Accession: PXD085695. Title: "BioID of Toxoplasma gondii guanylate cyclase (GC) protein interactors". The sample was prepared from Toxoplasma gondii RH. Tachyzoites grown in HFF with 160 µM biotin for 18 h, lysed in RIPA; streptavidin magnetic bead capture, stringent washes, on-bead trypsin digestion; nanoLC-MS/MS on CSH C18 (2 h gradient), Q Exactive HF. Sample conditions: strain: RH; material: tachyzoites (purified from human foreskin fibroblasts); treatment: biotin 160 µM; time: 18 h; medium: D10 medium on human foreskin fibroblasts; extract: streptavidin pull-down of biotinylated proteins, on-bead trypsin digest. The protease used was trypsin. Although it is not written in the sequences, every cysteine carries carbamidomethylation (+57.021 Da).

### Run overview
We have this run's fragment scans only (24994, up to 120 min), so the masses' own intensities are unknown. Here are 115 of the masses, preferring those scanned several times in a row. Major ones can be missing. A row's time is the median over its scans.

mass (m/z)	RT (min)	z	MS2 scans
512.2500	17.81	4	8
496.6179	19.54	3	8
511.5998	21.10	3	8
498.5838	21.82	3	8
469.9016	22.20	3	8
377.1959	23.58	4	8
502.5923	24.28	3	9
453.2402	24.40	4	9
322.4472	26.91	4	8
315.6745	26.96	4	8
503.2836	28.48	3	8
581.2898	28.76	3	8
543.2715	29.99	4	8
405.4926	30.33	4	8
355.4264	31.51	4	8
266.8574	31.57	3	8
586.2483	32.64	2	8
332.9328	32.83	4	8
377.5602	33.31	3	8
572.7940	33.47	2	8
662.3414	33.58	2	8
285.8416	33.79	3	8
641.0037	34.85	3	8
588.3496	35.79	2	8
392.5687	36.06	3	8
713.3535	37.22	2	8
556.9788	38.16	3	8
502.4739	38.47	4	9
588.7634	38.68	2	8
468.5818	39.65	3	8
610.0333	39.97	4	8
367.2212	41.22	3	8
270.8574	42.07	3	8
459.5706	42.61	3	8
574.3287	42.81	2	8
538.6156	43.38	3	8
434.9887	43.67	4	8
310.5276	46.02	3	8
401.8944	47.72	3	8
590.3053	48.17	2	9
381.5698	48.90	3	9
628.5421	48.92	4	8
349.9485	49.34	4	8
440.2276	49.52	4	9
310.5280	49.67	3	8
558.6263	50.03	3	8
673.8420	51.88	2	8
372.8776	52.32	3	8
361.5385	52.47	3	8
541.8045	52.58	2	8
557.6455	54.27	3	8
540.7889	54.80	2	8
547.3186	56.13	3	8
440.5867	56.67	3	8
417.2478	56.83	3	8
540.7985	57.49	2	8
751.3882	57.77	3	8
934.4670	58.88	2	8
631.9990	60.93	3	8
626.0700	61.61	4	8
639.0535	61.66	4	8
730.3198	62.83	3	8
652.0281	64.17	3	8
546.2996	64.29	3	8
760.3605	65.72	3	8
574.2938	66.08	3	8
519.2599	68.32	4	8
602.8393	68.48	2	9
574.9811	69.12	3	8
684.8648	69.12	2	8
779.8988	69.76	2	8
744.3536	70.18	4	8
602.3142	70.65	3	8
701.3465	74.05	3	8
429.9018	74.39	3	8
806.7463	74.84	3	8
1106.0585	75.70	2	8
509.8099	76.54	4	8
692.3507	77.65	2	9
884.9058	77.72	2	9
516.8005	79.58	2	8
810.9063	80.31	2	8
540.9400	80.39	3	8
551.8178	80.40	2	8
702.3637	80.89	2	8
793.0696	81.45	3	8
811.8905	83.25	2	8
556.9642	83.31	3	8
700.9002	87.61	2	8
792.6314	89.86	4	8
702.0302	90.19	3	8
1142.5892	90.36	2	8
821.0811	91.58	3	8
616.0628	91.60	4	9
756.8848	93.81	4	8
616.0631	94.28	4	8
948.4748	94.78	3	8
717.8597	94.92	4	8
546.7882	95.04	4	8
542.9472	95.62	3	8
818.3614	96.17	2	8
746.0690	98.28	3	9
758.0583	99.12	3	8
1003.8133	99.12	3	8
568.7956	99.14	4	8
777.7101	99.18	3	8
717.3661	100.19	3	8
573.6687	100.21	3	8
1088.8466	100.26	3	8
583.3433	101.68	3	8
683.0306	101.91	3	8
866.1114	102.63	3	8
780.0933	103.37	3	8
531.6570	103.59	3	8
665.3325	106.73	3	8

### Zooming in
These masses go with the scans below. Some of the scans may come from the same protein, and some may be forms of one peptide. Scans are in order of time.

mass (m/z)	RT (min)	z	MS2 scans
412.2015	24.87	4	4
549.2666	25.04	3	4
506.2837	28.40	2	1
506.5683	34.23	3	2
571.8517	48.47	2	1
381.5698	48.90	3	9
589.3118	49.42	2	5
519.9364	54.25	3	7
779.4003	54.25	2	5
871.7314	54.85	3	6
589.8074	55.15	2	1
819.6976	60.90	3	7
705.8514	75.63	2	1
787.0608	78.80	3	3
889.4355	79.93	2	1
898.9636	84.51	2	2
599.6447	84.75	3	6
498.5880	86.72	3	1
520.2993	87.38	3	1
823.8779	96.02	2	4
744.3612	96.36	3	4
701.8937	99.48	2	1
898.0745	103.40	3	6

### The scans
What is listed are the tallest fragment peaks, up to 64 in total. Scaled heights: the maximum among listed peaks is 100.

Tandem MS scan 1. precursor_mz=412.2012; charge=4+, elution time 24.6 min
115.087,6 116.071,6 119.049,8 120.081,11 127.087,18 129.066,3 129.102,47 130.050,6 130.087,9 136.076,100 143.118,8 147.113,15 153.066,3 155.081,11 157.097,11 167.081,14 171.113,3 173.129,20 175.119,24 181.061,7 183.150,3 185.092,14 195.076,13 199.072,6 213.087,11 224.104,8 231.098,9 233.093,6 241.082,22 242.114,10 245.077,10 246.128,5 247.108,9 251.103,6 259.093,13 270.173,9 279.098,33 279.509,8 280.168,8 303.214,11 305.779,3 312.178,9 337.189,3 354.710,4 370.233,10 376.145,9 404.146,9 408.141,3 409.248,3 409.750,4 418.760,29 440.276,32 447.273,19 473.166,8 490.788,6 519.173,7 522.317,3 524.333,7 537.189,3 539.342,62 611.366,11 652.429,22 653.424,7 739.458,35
Possible peptides: {"EEYDESGPSIVHRK": "confident"}
Source protein: Actin (ACT1, P53476)
Fragment matches: 127.087: internal GP-CO; 129.102: y1-H2O+; 130.087: y1-NH3+; 136.076: imm. Y; 147.113: y1+; 155.081: internal GP; 157.097: internal PS-CO; 167.081: internal PS-H2O; 185.092: internal PS; 224.104: internal SGP-H2O; 231.098: a2+; 241.082: b2-H2O+; 242.114: internal SGP; 245.077: internal DE; 251.103: internal YD-CO; 259.093: b2+; 270.173: y4++; 279.098: internal YD; 279.509: y7+++; 303.214: y2+; 370.233: y6++; 404.146: b3-H2O+; 408.141: internal EYD; 409.750: y7-H2O++; 418.760: y7++; 440.276: y3+; 447.273: y8++; 490.788: y9++; 519.173: b4-H2O+; 522.317: y4-NH3+; 537.189: b4+; 539.342: y4+; 652.429: y5+; 739.458: y6+

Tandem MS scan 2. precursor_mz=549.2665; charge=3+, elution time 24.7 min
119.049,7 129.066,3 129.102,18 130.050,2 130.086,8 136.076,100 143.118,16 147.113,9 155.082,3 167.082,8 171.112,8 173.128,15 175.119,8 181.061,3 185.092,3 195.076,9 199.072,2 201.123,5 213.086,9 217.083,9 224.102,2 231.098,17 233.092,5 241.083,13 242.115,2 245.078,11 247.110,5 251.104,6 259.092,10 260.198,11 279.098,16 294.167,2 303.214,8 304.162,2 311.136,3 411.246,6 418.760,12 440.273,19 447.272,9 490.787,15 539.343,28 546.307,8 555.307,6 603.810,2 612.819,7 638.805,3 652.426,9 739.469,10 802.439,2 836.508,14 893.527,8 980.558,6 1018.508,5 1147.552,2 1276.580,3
The same neutral mass as scan 1, at another charge and at about the same time. The peaks in common include scan 1's y2+, y3+, y4+, y5+, y6+, y7++, y8++ and y9++.
Possible peptides: {"EEYDESGPSIVHRK": "confident"}
Source protein: Actin (ACT1, P53476)
Fragment matches: 129.102: y1-H2O+; 130.086: y1-NH3+; 136.076: imm. Y; 147.113: y1+; 155.082: internal GP; 167.082: internal PS-H2O; 173.128: internal SI-CO; 185.092: internal PS; 199.072: internal ES-H2O; 201.123: internal SI; 217.083: internal ES; 224.102: internal SGP-H2O; 231.098: a2+; 241.083: b2-H2O+; 242.115: internal SGP; 245.078: internal DE; 251.104: internal YD-CO; 259.092: b2+; 279.098: internal YD; 294.167: internal HR; 303.214: y2+; 418.760: y7++; 440.273: y3+; 447.272: y8++; 490.787: y9++; 539.343: y4+; 546.307: y10-H2O++; 555.307: y10++; 603.810: y11-H2O++; 612.819: y11++; 652.426: y5+; 739.469: y6+; 836.508: y7+; 893.527: y8+; 980.558: y9+

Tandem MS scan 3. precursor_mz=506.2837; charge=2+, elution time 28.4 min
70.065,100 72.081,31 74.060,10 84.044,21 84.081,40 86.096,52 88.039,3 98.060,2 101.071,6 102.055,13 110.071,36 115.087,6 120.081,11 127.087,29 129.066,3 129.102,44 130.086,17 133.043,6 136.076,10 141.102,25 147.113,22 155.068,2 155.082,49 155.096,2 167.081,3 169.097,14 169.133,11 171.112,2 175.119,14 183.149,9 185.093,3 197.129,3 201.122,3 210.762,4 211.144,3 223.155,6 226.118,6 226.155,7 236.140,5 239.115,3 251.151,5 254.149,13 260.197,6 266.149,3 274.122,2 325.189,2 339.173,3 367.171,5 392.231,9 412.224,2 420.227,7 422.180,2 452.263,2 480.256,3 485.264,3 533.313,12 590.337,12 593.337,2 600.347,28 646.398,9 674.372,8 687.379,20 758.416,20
Possible peptides: {"GPVASPTGGLR": "confident"}
Source protein: Transmembrane protein (TGRH88_023560, A0A7J6KA14)
Fragment matches: 70.065: imm. P; 72.081: imm. V; 74.060: imm. T; 86.096: imm. L/I; 127.087: a2+; 155.082: b2+; 167.081: internal SP-H2O; 169.133: internal PV-CO; 171.112: internal VA; 175.119: y1+; 185.093: internal SP; 197.129: internal PV; 226.155: a3+; 236.140: b3-H2O+; 254.149: b3+; 325.189: b4+; 412.224: b5+; 600.347: y6+; 687.379: y7+; 758.416: y8+
Looks chimeric with: AGTHILCIK/2 at m/z 506.78, with 129.066: b2+; 147.113: y1+; 260.197: y2+; 367.171: b4+; 420.227: y3+; 480.256: b5+; 533.313: y4+; 593.337: b6+; 646.398: y5+

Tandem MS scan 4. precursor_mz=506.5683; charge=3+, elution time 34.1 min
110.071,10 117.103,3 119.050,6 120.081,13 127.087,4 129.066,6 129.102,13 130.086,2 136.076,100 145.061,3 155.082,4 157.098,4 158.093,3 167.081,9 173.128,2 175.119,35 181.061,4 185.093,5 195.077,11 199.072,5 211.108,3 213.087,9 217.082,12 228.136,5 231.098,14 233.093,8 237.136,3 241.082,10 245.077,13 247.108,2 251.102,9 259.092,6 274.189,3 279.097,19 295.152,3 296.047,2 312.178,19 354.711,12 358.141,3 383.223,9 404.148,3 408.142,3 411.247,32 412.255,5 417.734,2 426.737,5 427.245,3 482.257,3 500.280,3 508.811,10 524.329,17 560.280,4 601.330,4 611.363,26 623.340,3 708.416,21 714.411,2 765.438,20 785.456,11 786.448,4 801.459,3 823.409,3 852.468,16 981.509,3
Relative to scan 1, this peptide measures about 128.09 Da lighter. Recurring here: that scan's b2+. Shifted by that mass: that scan's y2+ to 175.119 (y1+ here), y3+ to 312.178 (y2+ here), y4+ to 411.247 (y3+ here), y5+ to 524.329 (y4+ here), y6+ to 611.363 (y5+ here).
Possible peptides: {"EEYDESGPSIVHR": "confident"}
Source protein: Actin (ACT1, P53476)
Fragment matches: 110.071: imm. H; 127.087: internal GP-CO; 136.076: imm. Y; 145.061: internal SG; 155.082: internal GP; 157.098: internal PS-CO; 158.093: y1-NH3+; 167.081: internal PS-H2O; 175.119: y1+; 185.093: internal PS; 199.072: internal ES-H2O; 217.082: internal ES; 231.098: a2+; 237.136: internal VH; 241.082: b2-H2O+; 245.077: internal DE; 251.102: internal YD-CO; 259.092: b2+; 279.097: internal YD; 295.152: y2-NH3+; 312.178: y2+; 354.711: y6++; 383.223: y7++; 404.148: b3-H2O+; 408.142: internal EYD; 411.247: y3+; 417.734: y8-H2O++; 426.737: y8++; 482.257: y9-H2O++; 524.329: y4+; 611.363: y5+; 708.416: y6+; 765.438: y7+; 852.468: y8+; 981.509: y9+

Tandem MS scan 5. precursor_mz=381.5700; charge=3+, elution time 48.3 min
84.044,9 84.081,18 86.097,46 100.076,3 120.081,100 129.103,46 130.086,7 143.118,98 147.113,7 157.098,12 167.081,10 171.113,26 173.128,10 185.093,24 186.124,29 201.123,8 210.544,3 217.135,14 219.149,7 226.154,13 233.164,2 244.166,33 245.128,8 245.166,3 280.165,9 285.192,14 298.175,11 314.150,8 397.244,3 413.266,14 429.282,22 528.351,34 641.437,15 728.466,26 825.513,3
Possible peptides: {"AVFPSIVGKPK": "confident"}
Source protein: Actin (ACT1, P53476)
Fragment matches: 84.081: imm. K-NH3; 86.097: imm. L/I; 120.081: imm. F; 129.103: y1-H2O+; 130.086: y1-NH3+; 143.118: a2+; 147.113: y1+; 157.098: internal VG; 167.081: internal PS-H2O; 171.113: b2+; 173.128: internal SI-CO; 185.093: internal PS; 186.124: internal GK; 201.123: internal SI; 217.135: internal FP-CO; 226.154: y2-H2O+; 244.166: y2+; 245.128: internal FP; 280.165: internal PSI-H2O; 285.192: internal VGK; 298.175: internal PSI; 397.244: internal PSIV; 413.266: y8++; 429.282: y4+; 528.351: y5+; 641.437: y6+; 728.466: y7+; 825.513: y8+

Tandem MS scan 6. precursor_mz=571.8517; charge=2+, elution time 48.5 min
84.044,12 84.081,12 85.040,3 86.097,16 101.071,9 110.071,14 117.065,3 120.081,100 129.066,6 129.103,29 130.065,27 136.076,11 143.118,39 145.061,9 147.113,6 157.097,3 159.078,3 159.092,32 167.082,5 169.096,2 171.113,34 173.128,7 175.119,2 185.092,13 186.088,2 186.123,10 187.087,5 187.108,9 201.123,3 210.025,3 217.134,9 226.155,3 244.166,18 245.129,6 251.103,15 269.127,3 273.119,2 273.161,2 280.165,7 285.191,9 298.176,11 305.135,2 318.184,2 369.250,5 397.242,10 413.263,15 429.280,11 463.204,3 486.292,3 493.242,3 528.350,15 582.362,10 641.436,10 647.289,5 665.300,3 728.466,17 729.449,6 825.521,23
The same neutral mass as scan 5, in a different charge state and at about the same time. The peaks in common include scan 5's y1+, y2+, y4+, y5+, y6+, y7+, y8+ and y8++.
Possible peptides: {"AVFPSIVGKPK": "confident"}
Source protein: Actin (ACT1, P53476)
Fragment matches: 84.081: imm. K-NH3; 86.097: imm. L/I; 120.081: imm. F; 129.103: y1-H2O+; 143.118: a2+; 147.113: y1+; 157.097: internal VG; 167.082: internal PS-H2O; 171.113: b2+; 173.128: internal SI-CO; 185.092: internal PS; 186.123: internal GK; 201.123: internal SI; 217.134: internal FP-CO; 226.155: y2-H2O+; 244.166: y2+; 245.129: internal FP; 280.165: internal PSI-H2O; 285.191: internal VGK; 298.176: internal PSI; 318.184: b3+; 397.242: internal PSIV; 413.263: y8++; 429.280: y4+; 528.350: y5+; 582.362: internal PSIVGK; 641.436: y6+; 728.466: y7+; 825.521: y8+

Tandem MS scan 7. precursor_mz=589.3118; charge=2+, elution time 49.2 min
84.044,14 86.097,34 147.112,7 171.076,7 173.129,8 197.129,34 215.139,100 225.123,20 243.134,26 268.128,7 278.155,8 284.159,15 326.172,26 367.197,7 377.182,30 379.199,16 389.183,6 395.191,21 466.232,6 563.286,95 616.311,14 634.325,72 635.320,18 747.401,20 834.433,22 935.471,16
Possible peptides: {"ELTSLAPSTMK": "confident"}
Source protein: Actin (ACT1, P53476)
Fragment matches: 84.044: imm. E-H2O; 86.097: imm. L/I; 147.112: y1+; 215.139: a2+; 225.123: b2-H2O+; 243.134: b2+; 278.155: y2+; 326.172: b3-H2O+; 379.199: y3+; 466.232: y4+; 563.286: y5+; 616.311: y6-H2O+; 634.325: y6+; 747.401: y7+; 834.433: y8+; 935.471: y9+

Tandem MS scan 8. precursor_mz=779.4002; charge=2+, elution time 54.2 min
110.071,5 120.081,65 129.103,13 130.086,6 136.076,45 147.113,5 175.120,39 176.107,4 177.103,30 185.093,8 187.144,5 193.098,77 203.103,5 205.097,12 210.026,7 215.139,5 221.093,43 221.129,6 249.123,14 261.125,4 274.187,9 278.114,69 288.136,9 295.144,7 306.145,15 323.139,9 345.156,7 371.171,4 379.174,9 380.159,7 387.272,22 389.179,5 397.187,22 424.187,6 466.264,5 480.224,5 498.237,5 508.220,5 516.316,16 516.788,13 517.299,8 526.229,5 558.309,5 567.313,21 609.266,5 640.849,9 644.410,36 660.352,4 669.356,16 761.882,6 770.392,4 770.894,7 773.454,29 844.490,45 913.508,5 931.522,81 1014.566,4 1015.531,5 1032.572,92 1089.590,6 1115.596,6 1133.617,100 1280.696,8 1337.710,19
Possible peptides: {"GYGFTTSAEKEIVR": "confident"}
Source protein: Actin (ACT1, P53476)
Fragment matches: 120.081: imm. F; 136.076: imm. Y; 175.120: y1+; 177.103: internal GF-CO; 185.093: internal TT-H2O; 193.098: a2+; 203.103: internal TT; 205.097: internal GF; 221.093: b2+; 221.129: internal FT-CO; 249.123: internal FT; 274.187: y2+; 278.114: b3+; 288.136: internal GFT-H2O; 306.145: internal GFT; 387.272: y3+; 466.264: y8++; 498.237: a5+; 508.220: b5-H2O+; 516.316: y4+; 516.788: y9++; 526.229: b5+; 558.309: y10-H2O++; 567.313: y10++; 609.266: b6-H2O+; 640.849: y11++; 644.410: y5+; 660.352: y12-H2O++; 669.356: y12++; 770.392: parent-H2O++; 770.894: parent-NH3++; 773.454: y6+; 844.490: y7+; 913.508: y8-H2O+; 931.522: y8+; 1014.566: y9-H2O+; 1032.572: y9+; 1133.617: y10+; 1280.696: y11+; 1337.710: y12+

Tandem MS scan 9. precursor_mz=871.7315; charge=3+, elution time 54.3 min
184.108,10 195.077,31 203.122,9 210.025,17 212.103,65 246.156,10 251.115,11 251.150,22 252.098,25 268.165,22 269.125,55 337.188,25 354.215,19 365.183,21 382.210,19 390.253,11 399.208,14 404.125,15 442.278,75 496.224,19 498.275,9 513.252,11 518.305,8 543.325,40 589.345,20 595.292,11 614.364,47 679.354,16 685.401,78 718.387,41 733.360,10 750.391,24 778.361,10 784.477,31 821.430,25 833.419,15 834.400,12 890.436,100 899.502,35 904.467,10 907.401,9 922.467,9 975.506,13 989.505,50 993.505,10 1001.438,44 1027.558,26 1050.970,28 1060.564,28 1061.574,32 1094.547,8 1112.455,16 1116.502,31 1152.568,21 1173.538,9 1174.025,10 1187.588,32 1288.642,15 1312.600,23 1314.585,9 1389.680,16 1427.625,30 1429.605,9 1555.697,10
Possible peptides: {"NPGIMVGMEEKDCYVGDEAQSKR": "confident"}
Source protein: Actin (ACT1, P53476)
Fragment matches: 184.108: a2+; 195.077: b2-NH3+; 212.103: b2+; 251.115: b3-H2O+; 252.098: b3-NH3+; 268.165: internal PGI; 269.125: b3+; 354.215: a4+; 365.183: b4-NH3+; 382.210: b4+; 399.208: internal PGIM; 496.224: b5-NH3+; 498.275: internal PGIMV; 513.252: b5+; 518.305: y4+; 589.345: y5+; 595.292: b6-NH3+; 718.387: y6+; 778.361: y13++; 833.419: y7+; 890.436: y8+; 907.401: y15++; 989.505: y9+; 1001.438: y17++; 1050.970: y18++; 1116.502: y19++; 1152.568: y10+; 1312.600: y11+; 1427.625: y12+

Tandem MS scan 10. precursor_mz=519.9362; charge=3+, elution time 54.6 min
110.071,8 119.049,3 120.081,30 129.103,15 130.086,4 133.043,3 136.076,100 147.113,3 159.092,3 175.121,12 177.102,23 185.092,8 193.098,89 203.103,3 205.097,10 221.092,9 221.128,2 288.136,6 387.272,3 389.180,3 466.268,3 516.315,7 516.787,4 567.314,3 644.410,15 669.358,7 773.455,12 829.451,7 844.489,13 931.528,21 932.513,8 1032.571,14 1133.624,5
The same neutral mass as scan 8, in a different charge state and at about the same time. The peaks in common include that scan's y7+, y8+, y8++, y9+, y9++, y10+, y10++ and y12++.
Possible peptides: {"GYGFTTSAEKEIVR": "confident"}
Source protein: Actin (ACT1, P53476)
Fragment matches: 120.081: imm. F; 136.076: imm. Y; 175.121: y1+; 177.102: internal GF-CO; 185.092: internal TT-H2O; 193.098: a2+; 203.103: internal TT; 205.097: internal GF; 221.092: b2+; 387.272: y3+; 466.268: y8++; 516.315: y4+; 516.787: y9++; 567.314: y10++; 644.410: y5+; 669.358: y12++; 773.455: y6+; 844.489: y7+; 931.528: y8+; 1032.571: y9+; 1133.624: y10+

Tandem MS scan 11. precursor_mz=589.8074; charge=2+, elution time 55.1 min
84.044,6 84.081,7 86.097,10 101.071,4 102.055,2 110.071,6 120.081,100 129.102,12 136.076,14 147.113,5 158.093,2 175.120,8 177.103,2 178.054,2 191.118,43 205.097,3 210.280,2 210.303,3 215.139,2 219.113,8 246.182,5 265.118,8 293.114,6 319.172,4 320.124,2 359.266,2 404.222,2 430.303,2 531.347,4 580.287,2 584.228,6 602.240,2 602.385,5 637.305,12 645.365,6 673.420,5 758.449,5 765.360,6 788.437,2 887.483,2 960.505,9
Possible peptides: {"AFGDDAATAIVK": "confident"}
Source protein: very-long-chain (3R)-3-hydroxyacyl-CoA dehydratase (BN1205_095400, B6K8J7)
Fragment matches: 84.081: imm. K-NH3; 86.097: imm. L/I; 120.081: imm. F; 129.102: y1-H2O+; 147.113: y1+; 177.103: internal FG-CO; 191.118: a2+; 205.097: internal FG; 219.113: b2+; 246.182: y2+; 320.124: internal FGD; 359.266: y3+; 430.303: y4+; 531.347: y5+; 602.385: y6+; 673.420: y7+; 788.437: y8+; 960.505: y10+
Looks chimeric with: FSSCGGGGGSFGAGGGFGSR/3 at m/z 589.25, with 175.120: y1+; 319.172: y3+; 580.287: y6+; 637.305: y7+; 765.360: y9+

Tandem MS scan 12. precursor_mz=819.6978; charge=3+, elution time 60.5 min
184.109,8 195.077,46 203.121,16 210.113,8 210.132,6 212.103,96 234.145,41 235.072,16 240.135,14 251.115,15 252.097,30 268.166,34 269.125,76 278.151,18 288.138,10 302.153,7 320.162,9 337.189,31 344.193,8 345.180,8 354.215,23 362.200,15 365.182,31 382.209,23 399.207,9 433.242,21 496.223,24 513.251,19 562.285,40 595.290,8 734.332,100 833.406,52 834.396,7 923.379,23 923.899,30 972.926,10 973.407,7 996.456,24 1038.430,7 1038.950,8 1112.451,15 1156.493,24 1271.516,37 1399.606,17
Compared with scan 9, this peptide measures about 156.10 Da lighter. Recurring here: scan 9's b2+, b3+, b4+ and b5+. Shifted by that mass: that scan's y4+ to 362.200 (y3+ here), y5+ to 433.242 (y4+ here), y6+ to 562.285 (y5+ here), y8+ to 734.332 (y7+ here), y9+ to 833.406 (y8+ here).
Possible peptides: {"NPGIMVGMEEKDCYVGDEAQSK": "confident"}
Source protein: Actin (ACT1, P53476)
Fragment matches: 184.109: a2+; 195.077: b2-NH3+; 212.103: b2+; 234.145: y2+; 251.115: b3-H2O+; 252.097: b3-NH3+; 268.166: internal PGI; 269.125: b3+; 288.138: internal MVG; 302.153: internal GIM; 320.162: internal YVG; 344.193: y3-H2O+; 345.180: y3-NH3+; 354.215: a4+; 362.200: y3+; 365.182: b4-NH3+; 382.209: b4+; 399.207: internal PGIM; 433.242: y4+; 496.223: b5-NH3+; 513.251: b5+; 562.285: y5+; 595.290: b6-NH3+; 734.332: y7+; 833.406: y8+; 923.379: y16++; 972.926: y17++; 996.456: y9+; 1038.430: y18++; 1112.451: b20++; 1156.493: y10+; 1271.516: y11+; 1399.606: y12+

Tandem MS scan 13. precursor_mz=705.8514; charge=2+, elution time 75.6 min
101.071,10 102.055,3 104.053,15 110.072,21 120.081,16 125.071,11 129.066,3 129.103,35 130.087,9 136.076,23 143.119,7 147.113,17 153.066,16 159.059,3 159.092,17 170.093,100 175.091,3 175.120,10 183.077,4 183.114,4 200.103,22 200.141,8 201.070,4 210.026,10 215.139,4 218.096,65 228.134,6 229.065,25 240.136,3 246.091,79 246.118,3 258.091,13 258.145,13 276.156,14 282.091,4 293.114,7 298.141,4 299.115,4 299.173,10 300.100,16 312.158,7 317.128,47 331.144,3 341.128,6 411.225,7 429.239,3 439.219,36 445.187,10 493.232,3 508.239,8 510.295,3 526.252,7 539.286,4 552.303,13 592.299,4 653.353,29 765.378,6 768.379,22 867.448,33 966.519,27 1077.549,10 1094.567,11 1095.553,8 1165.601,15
Possible peptides: {"NMAQVVDTLYEK": "confident"}
Source protein: PCI domain-containing protein (BN1205_068740, B9PN16)
Fragment matches: 101.071: imm. Q; 102.055: imm. E; 104.053: imm. M; 129.103: y1-H2O+; 130.087: y1-NH3+; 136.076: imm. Y; 147.113: y1+; 200.103: internal AQ; 200.141: internal QV-CO; 215.139: internal TL; 218.096: a2+; 228.134: internal QV; 229.065: b2-NH3+; 246.091: b2+; 258.145: y2-H2O+; 276.156: y2+; 293.114: internal YE; 299.115: b3-H2O+; 299.173: internal AQV; 300.100: b3-NH3+; 317.128: b3+; 331.144: internal MAQ; 439.219: y3+; 445.187: b4+; 493.232: internal DTLY; 552.303: y4+; 653.353: y5+; 768.379: y6+; 867.448: y7+; 966.519: y8+; 1077.549: y9-NH3+; 1094.567: y9+; 1165.601: y10+

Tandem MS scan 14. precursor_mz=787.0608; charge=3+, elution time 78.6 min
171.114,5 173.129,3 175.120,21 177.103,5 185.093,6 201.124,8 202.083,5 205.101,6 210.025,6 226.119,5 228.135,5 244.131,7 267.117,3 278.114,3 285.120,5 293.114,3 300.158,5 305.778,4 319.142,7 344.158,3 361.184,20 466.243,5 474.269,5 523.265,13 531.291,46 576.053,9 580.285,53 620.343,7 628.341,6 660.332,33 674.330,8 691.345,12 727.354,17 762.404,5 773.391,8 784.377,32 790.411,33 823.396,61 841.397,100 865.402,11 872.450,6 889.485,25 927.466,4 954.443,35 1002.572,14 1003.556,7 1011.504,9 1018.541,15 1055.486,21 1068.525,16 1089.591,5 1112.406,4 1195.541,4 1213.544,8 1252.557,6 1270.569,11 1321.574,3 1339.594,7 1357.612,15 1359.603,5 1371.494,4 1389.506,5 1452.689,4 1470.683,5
Possible peptides: {"KDLYGNVVLSGGTTMYEGIGER": "confident"}
Source protein: Actin (ACT1, P53476)
Fragment matches: 171.114: internal GI; 173.129: internal LS-CO; 175.120: y1+; 201.124: internal LS; 202.083: internal SGG; 226.119: b2-H2O+; 228.135: internal GIG; 244.131: b2+; 293.114: internal YE; 300.158: internal EGI; 344.158: y3-NH3+; 361.184: y3+; 474.269: y4+; 531.291: y5+; 660.332: y6+; 691.345: b6+; 773.391: b7-NH3+; 790.411: b7+; 823.396: y7+; 872.450: b8-NH3+; 889.485: b8+; 954.443: y8+; 1002.572: b9+; 1055.486: y9+; 1089.591: b10+; 1195.541: y11-H2O+; 1213.544: y11+; 1252.557: y12-H2O+; 1270.569: y12+; 1339.594: y13-H2O+; 1357.612: y13+; 1452.689: y14-H2O+; 1470.683: y14+

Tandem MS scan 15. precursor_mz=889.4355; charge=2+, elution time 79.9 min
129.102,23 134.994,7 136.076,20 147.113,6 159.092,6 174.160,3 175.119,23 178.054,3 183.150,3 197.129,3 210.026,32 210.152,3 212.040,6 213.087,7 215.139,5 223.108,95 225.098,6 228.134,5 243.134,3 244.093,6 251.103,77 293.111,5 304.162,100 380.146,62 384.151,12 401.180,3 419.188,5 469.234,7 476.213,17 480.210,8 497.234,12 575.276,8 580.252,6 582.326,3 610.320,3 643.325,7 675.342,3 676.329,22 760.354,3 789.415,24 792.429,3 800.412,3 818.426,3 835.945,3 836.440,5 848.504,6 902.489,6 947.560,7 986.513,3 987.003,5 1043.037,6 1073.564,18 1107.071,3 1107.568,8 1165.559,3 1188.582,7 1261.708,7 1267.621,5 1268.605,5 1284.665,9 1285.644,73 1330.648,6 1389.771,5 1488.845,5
Possible peptides: {"SYELPDGNIITVGN(+0.98)ER": "confident"}
Source protein: Actin (ACT1, P53476)
Fragment matches: 136.076: imm. Y; 175.119: y1+; 197.129: internal IT-H2O; 213.087: internal PD; 215.139: internal IT; 223.108: a2+; 228.134: internal NI; 243.134: internal EL; 251.103: b2+; 304.162: y2+; 380.146: b3+; 384.151: internal PDGN; 401.180: y3-H2O+; 419.188: y3+; 476.213: y4+; 497.234: internal PDGNI; 575.276: y5+; 610.320: internal PDGNII; 643.325: y12++; 676.329: y6+; 789.415: y7+; 902.489: y8+; 1073.564: y10+; 1188.582: y11+; 1267.621: y12-H2O+; 1268.605: y12-NH3+; 1284.665: b12-H2O+; 1285.644: y12+

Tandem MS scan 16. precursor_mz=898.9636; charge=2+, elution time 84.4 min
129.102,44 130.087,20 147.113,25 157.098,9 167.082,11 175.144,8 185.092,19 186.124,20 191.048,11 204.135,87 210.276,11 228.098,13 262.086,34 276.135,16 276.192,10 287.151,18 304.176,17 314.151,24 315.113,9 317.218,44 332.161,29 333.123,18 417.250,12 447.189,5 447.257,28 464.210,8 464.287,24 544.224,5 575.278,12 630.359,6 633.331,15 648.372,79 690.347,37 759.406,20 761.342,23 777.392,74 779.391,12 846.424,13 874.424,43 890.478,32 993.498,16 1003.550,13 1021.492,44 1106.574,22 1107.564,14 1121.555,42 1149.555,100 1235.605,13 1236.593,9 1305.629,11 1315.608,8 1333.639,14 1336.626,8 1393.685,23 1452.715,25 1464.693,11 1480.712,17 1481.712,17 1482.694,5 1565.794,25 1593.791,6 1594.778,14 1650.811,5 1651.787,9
Possible peptides: {"FRCPEALFQPSFLGK": "confident"}
Source protein: Actin (ACT1, P53476)
Fragment matches: 129.102: y1-H2O+; 130.087: y1-NH3+; 147.113: y1+; 157.098: internal PS-CO; 167.082: internal PS-H2O; 185.092: internal PS; 186.124: y2-H2O+; 204.135: y2+; 276.135: internal FQ; 287.151: b2-NH3+; 304.176: b2+; 314.151: internal PSF-H2O; 317.218: y3+; 332.161: internal PSF; 447.257: y4-NH3+; 464.210: b3+; 464.287: y4+; 575.278: b9++; 630.359: y6-H2O+; 648.372: y6+; 759.406: y7-NH3+; 761.342: b6+; 874.424: b7+; 993.498: a8+; 1021.492: b8+; 1121.555: a9+; 1149.555: b9+; 1333.639: b11+; 1452.715: a12+; 1480.712: b12+; 1481.712: b12+ M+1; 1565.794: a13+; 1593.791: b13+; 1650.811: b14+

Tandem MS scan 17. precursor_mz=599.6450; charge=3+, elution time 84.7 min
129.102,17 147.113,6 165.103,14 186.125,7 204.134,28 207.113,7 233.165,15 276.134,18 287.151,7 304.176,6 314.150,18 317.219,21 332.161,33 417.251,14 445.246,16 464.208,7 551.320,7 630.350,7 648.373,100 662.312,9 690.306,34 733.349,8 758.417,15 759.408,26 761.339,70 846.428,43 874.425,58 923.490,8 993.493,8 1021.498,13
The same neutral mass as scan 16, in a different charge state and at about the same time. The peaks in common include scan 16's b3+, b6+, b7+, b8+, y1+, y2+, y3+ and y6+.
Possible peptides: {"FRCPEALFQPSFLGK": "confident"}
Source protein: Actin (ACT1, P53476)
Fragment matches: 129.102: y1-H2O+; 147.113: y1+; 186.125: y2-H2O+; 204.134: y2+; 276.134: internal FQ; 287.151: b2-NH3+; 304.176: b2+; 314.150: internal PSF-H2O; 317.219: y3+; 332.161: internal PSF; 445.246: y12+++; 464.208: b3+; 551.320: y5+; 648.373: y6+; 662.312: a5+; 690.306: b5+; 733.349: a6+; 758.417: y7-H2O+; 759.408: y7-NH3+; 761.339: b6+; 846.428: a7+; 874.425: b7+; 923.490: y8+; 993.493: a8+; 1021.498: b8+

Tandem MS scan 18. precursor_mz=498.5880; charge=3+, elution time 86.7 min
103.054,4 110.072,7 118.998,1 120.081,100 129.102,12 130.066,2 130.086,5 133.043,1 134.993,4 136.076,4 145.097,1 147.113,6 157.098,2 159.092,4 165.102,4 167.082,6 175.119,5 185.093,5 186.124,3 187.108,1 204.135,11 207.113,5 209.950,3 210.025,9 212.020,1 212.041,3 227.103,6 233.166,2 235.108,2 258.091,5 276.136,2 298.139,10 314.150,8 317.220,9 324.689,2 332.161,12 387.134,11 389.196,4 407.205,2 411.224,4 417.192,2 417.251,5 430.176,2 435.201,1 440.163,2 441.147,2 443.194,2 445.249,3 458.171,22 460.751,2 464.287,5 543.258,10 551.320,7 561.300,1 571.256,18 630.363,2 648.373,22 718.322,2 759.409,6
Compared with scan 16, this peptide measures about 303.17 Da lighter. Recurring here: scan 16's y1+, y2+, y3+, y4+ and y6+. Shifted by that mass: scan 16's b6+ to 458.171 (b4+ here), b7+ to 571.256 (b5+ here), b8+ to 718.322 (b6+ here).
Possible peptides: {"CPEALFQPSFLGK": "confident"}
Source protein: Actin (ACT1, P53476)
Fragment matches: 120.081: imm. F; 129.102: y1-H2O+; 130.086: y1-NH3+; 133.043: a1+; 147.113: y1+; 157.098: internal PS-CO; 167.082: internal PS-H2O; 185.093: internal PS; 186.124: y2-H2O+; 187.108: y2-NH3+; 204.135: y2+; 207.113: internal SF-CO; 227.103: internal PE; 235.108: internal SF; 258.091: b2+; 276.136: internal FQ; 298.139: internal PEA; 314.150: internal PSF-H2O; 317.220: y3+; 324.689: y6++; 332.161: internal PSF; 387.134: b3+; 411.224: internal PEAL; 430.176: a4+; 440.163: b4-H2O+; 458.171: b4+; 464.287: y4+; 543.258: a5+; 551.320: y5+; 571.256: b5+; 630.363: y6-H2O+; 648.373: y6+; 718.322: b6+; 759.409: y7-NH3+

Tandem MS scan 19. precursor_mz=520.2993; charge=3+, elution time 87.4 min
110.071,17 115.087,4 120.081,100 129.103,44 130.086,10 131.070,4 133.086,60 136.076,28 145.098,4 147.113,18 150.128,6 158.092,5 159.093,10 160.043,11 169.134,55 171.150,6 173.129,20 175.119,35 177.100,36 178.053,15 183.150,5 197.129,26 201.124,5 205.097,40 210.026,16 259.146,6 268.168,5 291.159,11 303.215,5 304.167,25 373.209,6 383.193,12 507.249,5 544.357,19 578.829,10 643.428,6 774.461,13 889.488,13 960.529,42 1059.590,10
Possible peptides: {"GFVVPVADMVAAVKR": "confident"}
Source protein: Transmembrane protein (TGVEG_258870, A0A125YFF8)
Fragment matches: 120.081: imm. F; 158.092: y1-NH3+; 169.134: internal VP-CO; 175.119: y1+; 177.100: a2+; 197.129: internal VP; 205.097: b2+; 268.168: internal PVA; 303.215: y2+; 304.167: b3+; 383.193: internal PVAD; 544.357: y5+; 578.829: y11++; 643.428: y6+; 774.461: y7+; 889.488: y8+; 960.529: y9+; 1059.590: y10+

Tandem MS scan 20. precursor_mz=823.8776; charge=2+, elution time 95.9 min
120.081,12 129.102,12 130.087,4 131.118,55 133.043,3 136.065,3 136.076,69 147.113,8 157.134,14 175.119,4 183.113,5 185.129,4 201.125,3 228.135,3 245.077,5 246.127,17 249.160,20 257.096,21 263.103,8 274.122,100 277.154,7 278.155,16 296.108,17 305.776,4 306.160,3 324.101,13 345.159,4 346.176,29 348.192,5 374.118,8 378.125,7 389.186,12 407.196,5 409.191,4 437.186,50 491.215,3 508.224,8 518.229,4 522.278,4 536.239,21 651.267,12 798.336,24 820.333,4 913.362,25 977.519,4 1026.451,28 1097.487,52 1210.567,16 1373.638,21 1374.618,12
Possible peptides: {"LCYIALDFDEEMK": "confident"}
Source protein: Actin (ACT1, P53476)
Fragment matches: 120.081: imm. F; 129.102: y1-H2O+; 130.087: y1-NH3+; 133.043: imm. C(cam); 136.076: imm. Y; 147.113: y1+; 157.134: internal IA-CO; 185.129: internal IA; 245.077: internal DE; 246.127: a2+; 249.160: internal YI-CO; 263.103: internal DF; 274.122: b2+; 277.154: internal YI; 278.155: y2+; 296.108: internal CY-CO; 324.101: internal CY; 348.192: internal YIA; 374.118: internal DEE; 389.186: y3-H2O+; 407.196: y3+; 409.191: a3+; 437.186: b3+; 491.215: internal LDFD; 508.224: internal CYIA; 518.229: y4-H2O+; 536.239: y4+; 651.267: y5+; 798.336: y6+; 913.362: y7+; 1026.451: y8+; 1097.487: y9+; 1210.567: y10+; 1373.638: y11+

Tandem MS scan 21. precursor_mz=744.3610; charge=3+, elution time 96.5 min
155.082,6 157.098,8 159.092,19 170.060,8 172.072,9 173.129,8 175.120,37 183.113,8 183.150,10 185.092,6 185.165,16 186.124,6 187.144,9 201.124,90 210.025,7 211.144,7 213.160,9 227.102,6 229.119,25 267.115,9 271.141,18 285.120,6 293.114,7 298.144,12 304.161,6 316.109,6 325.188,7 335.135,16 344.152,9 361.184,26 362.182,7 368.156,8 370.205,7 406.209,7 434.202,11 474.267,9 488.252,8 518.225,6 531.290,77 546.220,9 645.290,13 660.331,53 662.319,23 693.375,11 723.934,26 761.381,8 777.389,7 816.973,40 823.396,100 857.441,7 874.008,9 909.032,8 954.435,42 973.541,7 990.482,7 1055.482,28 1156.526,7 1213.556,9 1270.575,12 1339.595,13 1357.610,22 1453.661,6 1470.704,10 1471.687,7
Relative to scan 14, the neutral mass is about 128.10 Da lighter. The peaks in common include scan 14's y6+, y7+, y8+, y9+, y11+, y12+, y13+ and y14+. Shifted by that mass: that scan's b7+ to 662.319 (b6+ here), b8+ to 761.381 (b7+ here).
Possible peptides: {"DLYGNVVLSGGTTMYEGIGER": "confident"}
Source protein: Actin (ACT1, P53476)
Fragment matches: 172.072: internal GN; 175.120: y1+; 185.165: internal VL-CO; 201.124: a2+; 213.160: internal VL; 229.119: b2+; 271.141: internal GNV; 293.114: internal YE; 304.161: y2+; 335.135: internal YGN; 344.152: y3-NH3+; 361.184: y3+; 434.202: internal YGNV; 474.267: y4+; 531.290: y5+; 546.220: b5-NH3+; 645.290: b6-NH3+; 660.331: y6+; 662.319: b6+; 761.381: b7+; 823.396: y7+; 857.441: b8-NH3+; 954.435: y8+; 1055.482: y9+; 1156.526: y10+; 1213.556: y11+; 1270.575: y12+; 1339.595: y13-H2O+; 1357.610: y13+; 1453.661: y14-NH3+; 1470.704: y14+

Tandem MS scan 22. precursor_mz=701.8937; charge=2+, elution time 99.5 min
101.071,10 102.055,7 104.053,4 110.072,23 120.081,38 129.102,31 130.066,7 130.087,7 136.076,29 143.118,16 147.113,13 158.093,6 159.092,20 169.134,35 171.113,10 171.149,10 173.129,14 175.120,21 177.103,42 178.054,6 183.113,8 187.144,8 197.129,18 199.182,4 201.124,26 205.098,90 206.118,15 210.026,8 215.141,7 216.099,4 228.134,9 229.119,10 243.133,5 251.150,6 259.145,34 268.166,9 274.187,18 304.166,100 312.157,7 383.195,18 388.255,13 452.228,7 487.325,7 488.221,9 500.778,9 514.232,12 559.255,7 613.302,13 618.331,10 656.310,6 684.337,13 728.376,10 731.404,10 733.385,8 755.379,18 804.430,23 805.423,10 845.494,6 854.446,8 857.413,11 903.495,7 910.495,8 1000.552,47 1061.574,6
Relative to scan 19, this peptide measures about 156.10 Da lighter. Recurring here: that scan's b2+ and b3+. Moved by the same mass: scan 19's y2+ to 147.113 (y1+ here), y5+ to 388.255 (y4+ here), y6+ to 487.325 (y5+ here), y9+ to 804.430 (y8+ here), y10+ to 903.495 (y9+ here).
Possible peptides: {"GFVVPVADMVAAVK": "confident"}
Source protein: Transmembrane protein (TGVEG_258870, A0A125YFF8)
Fragment matches: 104.053: imm. M; 120.081: imm. F; 129.102: y1-H2O+; 130.087: y1-NH3+; 147.113: y1+; 177.103: a2+; 205.098: b2+; 268.166: internal PVA; 304.166: b3+; 383.195: internal PVAD; 388.255: y4+; 487.325: y5+; 500.778: y10++; 514.232: internal PVADM; 613.302: internal PVADMV; 804.430: y8+; 903.495: y9+; 1000.552: y10+

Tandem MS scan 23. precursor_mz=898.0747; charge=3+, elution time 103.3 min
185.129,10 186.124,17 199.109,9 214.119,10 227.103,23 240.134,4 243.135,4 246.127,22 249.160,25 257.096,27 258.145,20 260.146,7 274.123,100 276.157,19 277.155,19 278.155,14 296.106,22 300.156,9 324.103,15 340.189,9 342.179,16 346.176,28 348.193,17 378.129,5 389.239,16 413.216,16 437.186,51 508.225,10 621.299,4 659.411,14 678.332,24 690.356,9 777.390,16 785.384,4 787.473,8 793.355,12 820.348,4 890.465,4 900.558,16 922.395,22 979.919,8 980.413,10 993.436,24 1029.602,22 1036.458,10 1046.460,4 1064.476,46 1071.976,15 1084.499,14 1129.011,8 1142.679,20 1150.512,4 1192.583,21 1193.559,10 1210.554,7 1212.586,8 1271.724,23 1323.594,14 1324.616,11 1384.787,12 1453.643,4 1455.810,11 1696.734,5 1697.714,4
Against scan 20, this peptide measures about 1045.46 Da heavier. Recurring here: that scan's b2+ and b3+. Moved by the same mass: scan 20's y1+ to 1192.583 (y11+ here), y2+ to 1323.594 (y12+ here), y5+ to 1696.734 (y15+ here).
Possible peptides: {"LCYIALDFDEEMKAAEDSSDIEK": "confident"}
Source protein: Actin (ACT1, P53476)
Fragment matches: 185.129: internal IA; 243.135: internal IE; 246.127: a2+; 249.160: internal YI-CO; 258.145: y2-H2O+; 260.146: internal MK; 274.123: b2+; 276.157: y2+; 277.155: internal YI; 296.106: internal CY-CO; 300.156: internal ALD; 324.103: internal CY; 348.193: internal YIA; 378.129: internal DFD; 389.239: y3+; 437.186: b3+; 508.225: internal CYIA; 621.299: b5+; 678.332: y6+; 793.355: y7+; 922.395: y8+; 979.919: y17++; 980.413: y17++ M+1; 993.436: y9+; 1036.458: y18++; 1046.460: y10-H2O+; 1064.476: y10+; 1071.976: y19++; 1192.583: y11+; 1323.594: y12+; 1696.734: y15+

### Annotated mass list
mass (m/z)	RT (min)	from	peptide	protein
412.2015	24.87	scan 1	EEYDESGPSIVHRK	ACT1
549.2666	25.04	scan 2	EEYDESGPSIVHRK	ACT1
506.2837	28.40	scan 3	GPVASPTGGLR	Transmembrane protein (A0A7J6KA14)
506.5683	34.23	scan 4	EEYDESGPSIVHR	ACT1
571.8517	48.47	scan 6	AVFPSIVGKPK	ACT1
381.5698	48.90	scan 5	AVFPSIVGKPK	ACT1
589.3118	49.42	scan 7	ELTSLAPSTMK	ACT1
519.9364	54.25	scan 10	GYGFTTSAEKEIVR	ACT1
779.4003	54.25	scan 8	GYGFTTSAEKEIVR	ACT1
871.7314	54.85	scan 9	NPGIMVGMEEKDCYVGDEAQSKR	ACT1
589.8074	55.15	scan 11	AFGDDAATAIVK	very-long-chain (3R)-3-hydroxyacyl-CoA dehydratase (B6K8J7)
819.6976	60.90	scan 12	NPGIMVGMEEKDCYVGDEAQSK	ACT1
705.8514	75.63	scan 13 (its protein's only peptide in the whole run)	NMAQVVDTLYEK	PCI domain-containing protein (B9PN16) (rests on one peptide)
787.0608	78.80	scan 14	KDLYGNVVLSGGTTMYEGIGER	ACT1
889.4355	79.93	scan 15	SYELPDGNIITVGN(+0.98)ER	ACT1
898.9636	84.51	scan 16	FRCPEALFQPSFLGK	ACT1
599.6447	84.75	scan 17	FRCPEALFQPSFLGK	ACT1
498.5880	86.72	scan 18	CPEALFQPSFLGK	ACT1
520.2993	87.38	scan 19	GFVVPVADMVAAVKR	Transmembrane protein (A0A125YFF8)
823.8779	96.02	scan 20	LCYIALDFDEEMK	ACT1
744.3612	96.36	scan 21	DLYGNVVLSGGTTMYEGIGER	ACT1
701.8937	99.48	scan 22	GFVVPVADMVAAVK	Transmembrane protein (A0A125YFF8)
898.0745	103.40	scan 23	LCYIALDFDEEMKAAEDSSDIEK	ACT1

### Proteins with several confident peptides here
- Scans 1, 2, 4, 5, 6, 7, 8, 9, 10, 12, 14, 15, 16, 17, 18, 20, 21 and 23: 14 peptides of Actin (ACT1, P53476). These scans cover residues 30-63, 198-211, 217-270, 292-313, 317-327 and 361-374 of its 376 residues.
- Scans 19 and 22: 2 peptides of Transmembrane protein (TGVEG_258870, A0A125YFF8). These scans cover residues 487-501 of its 916 residues.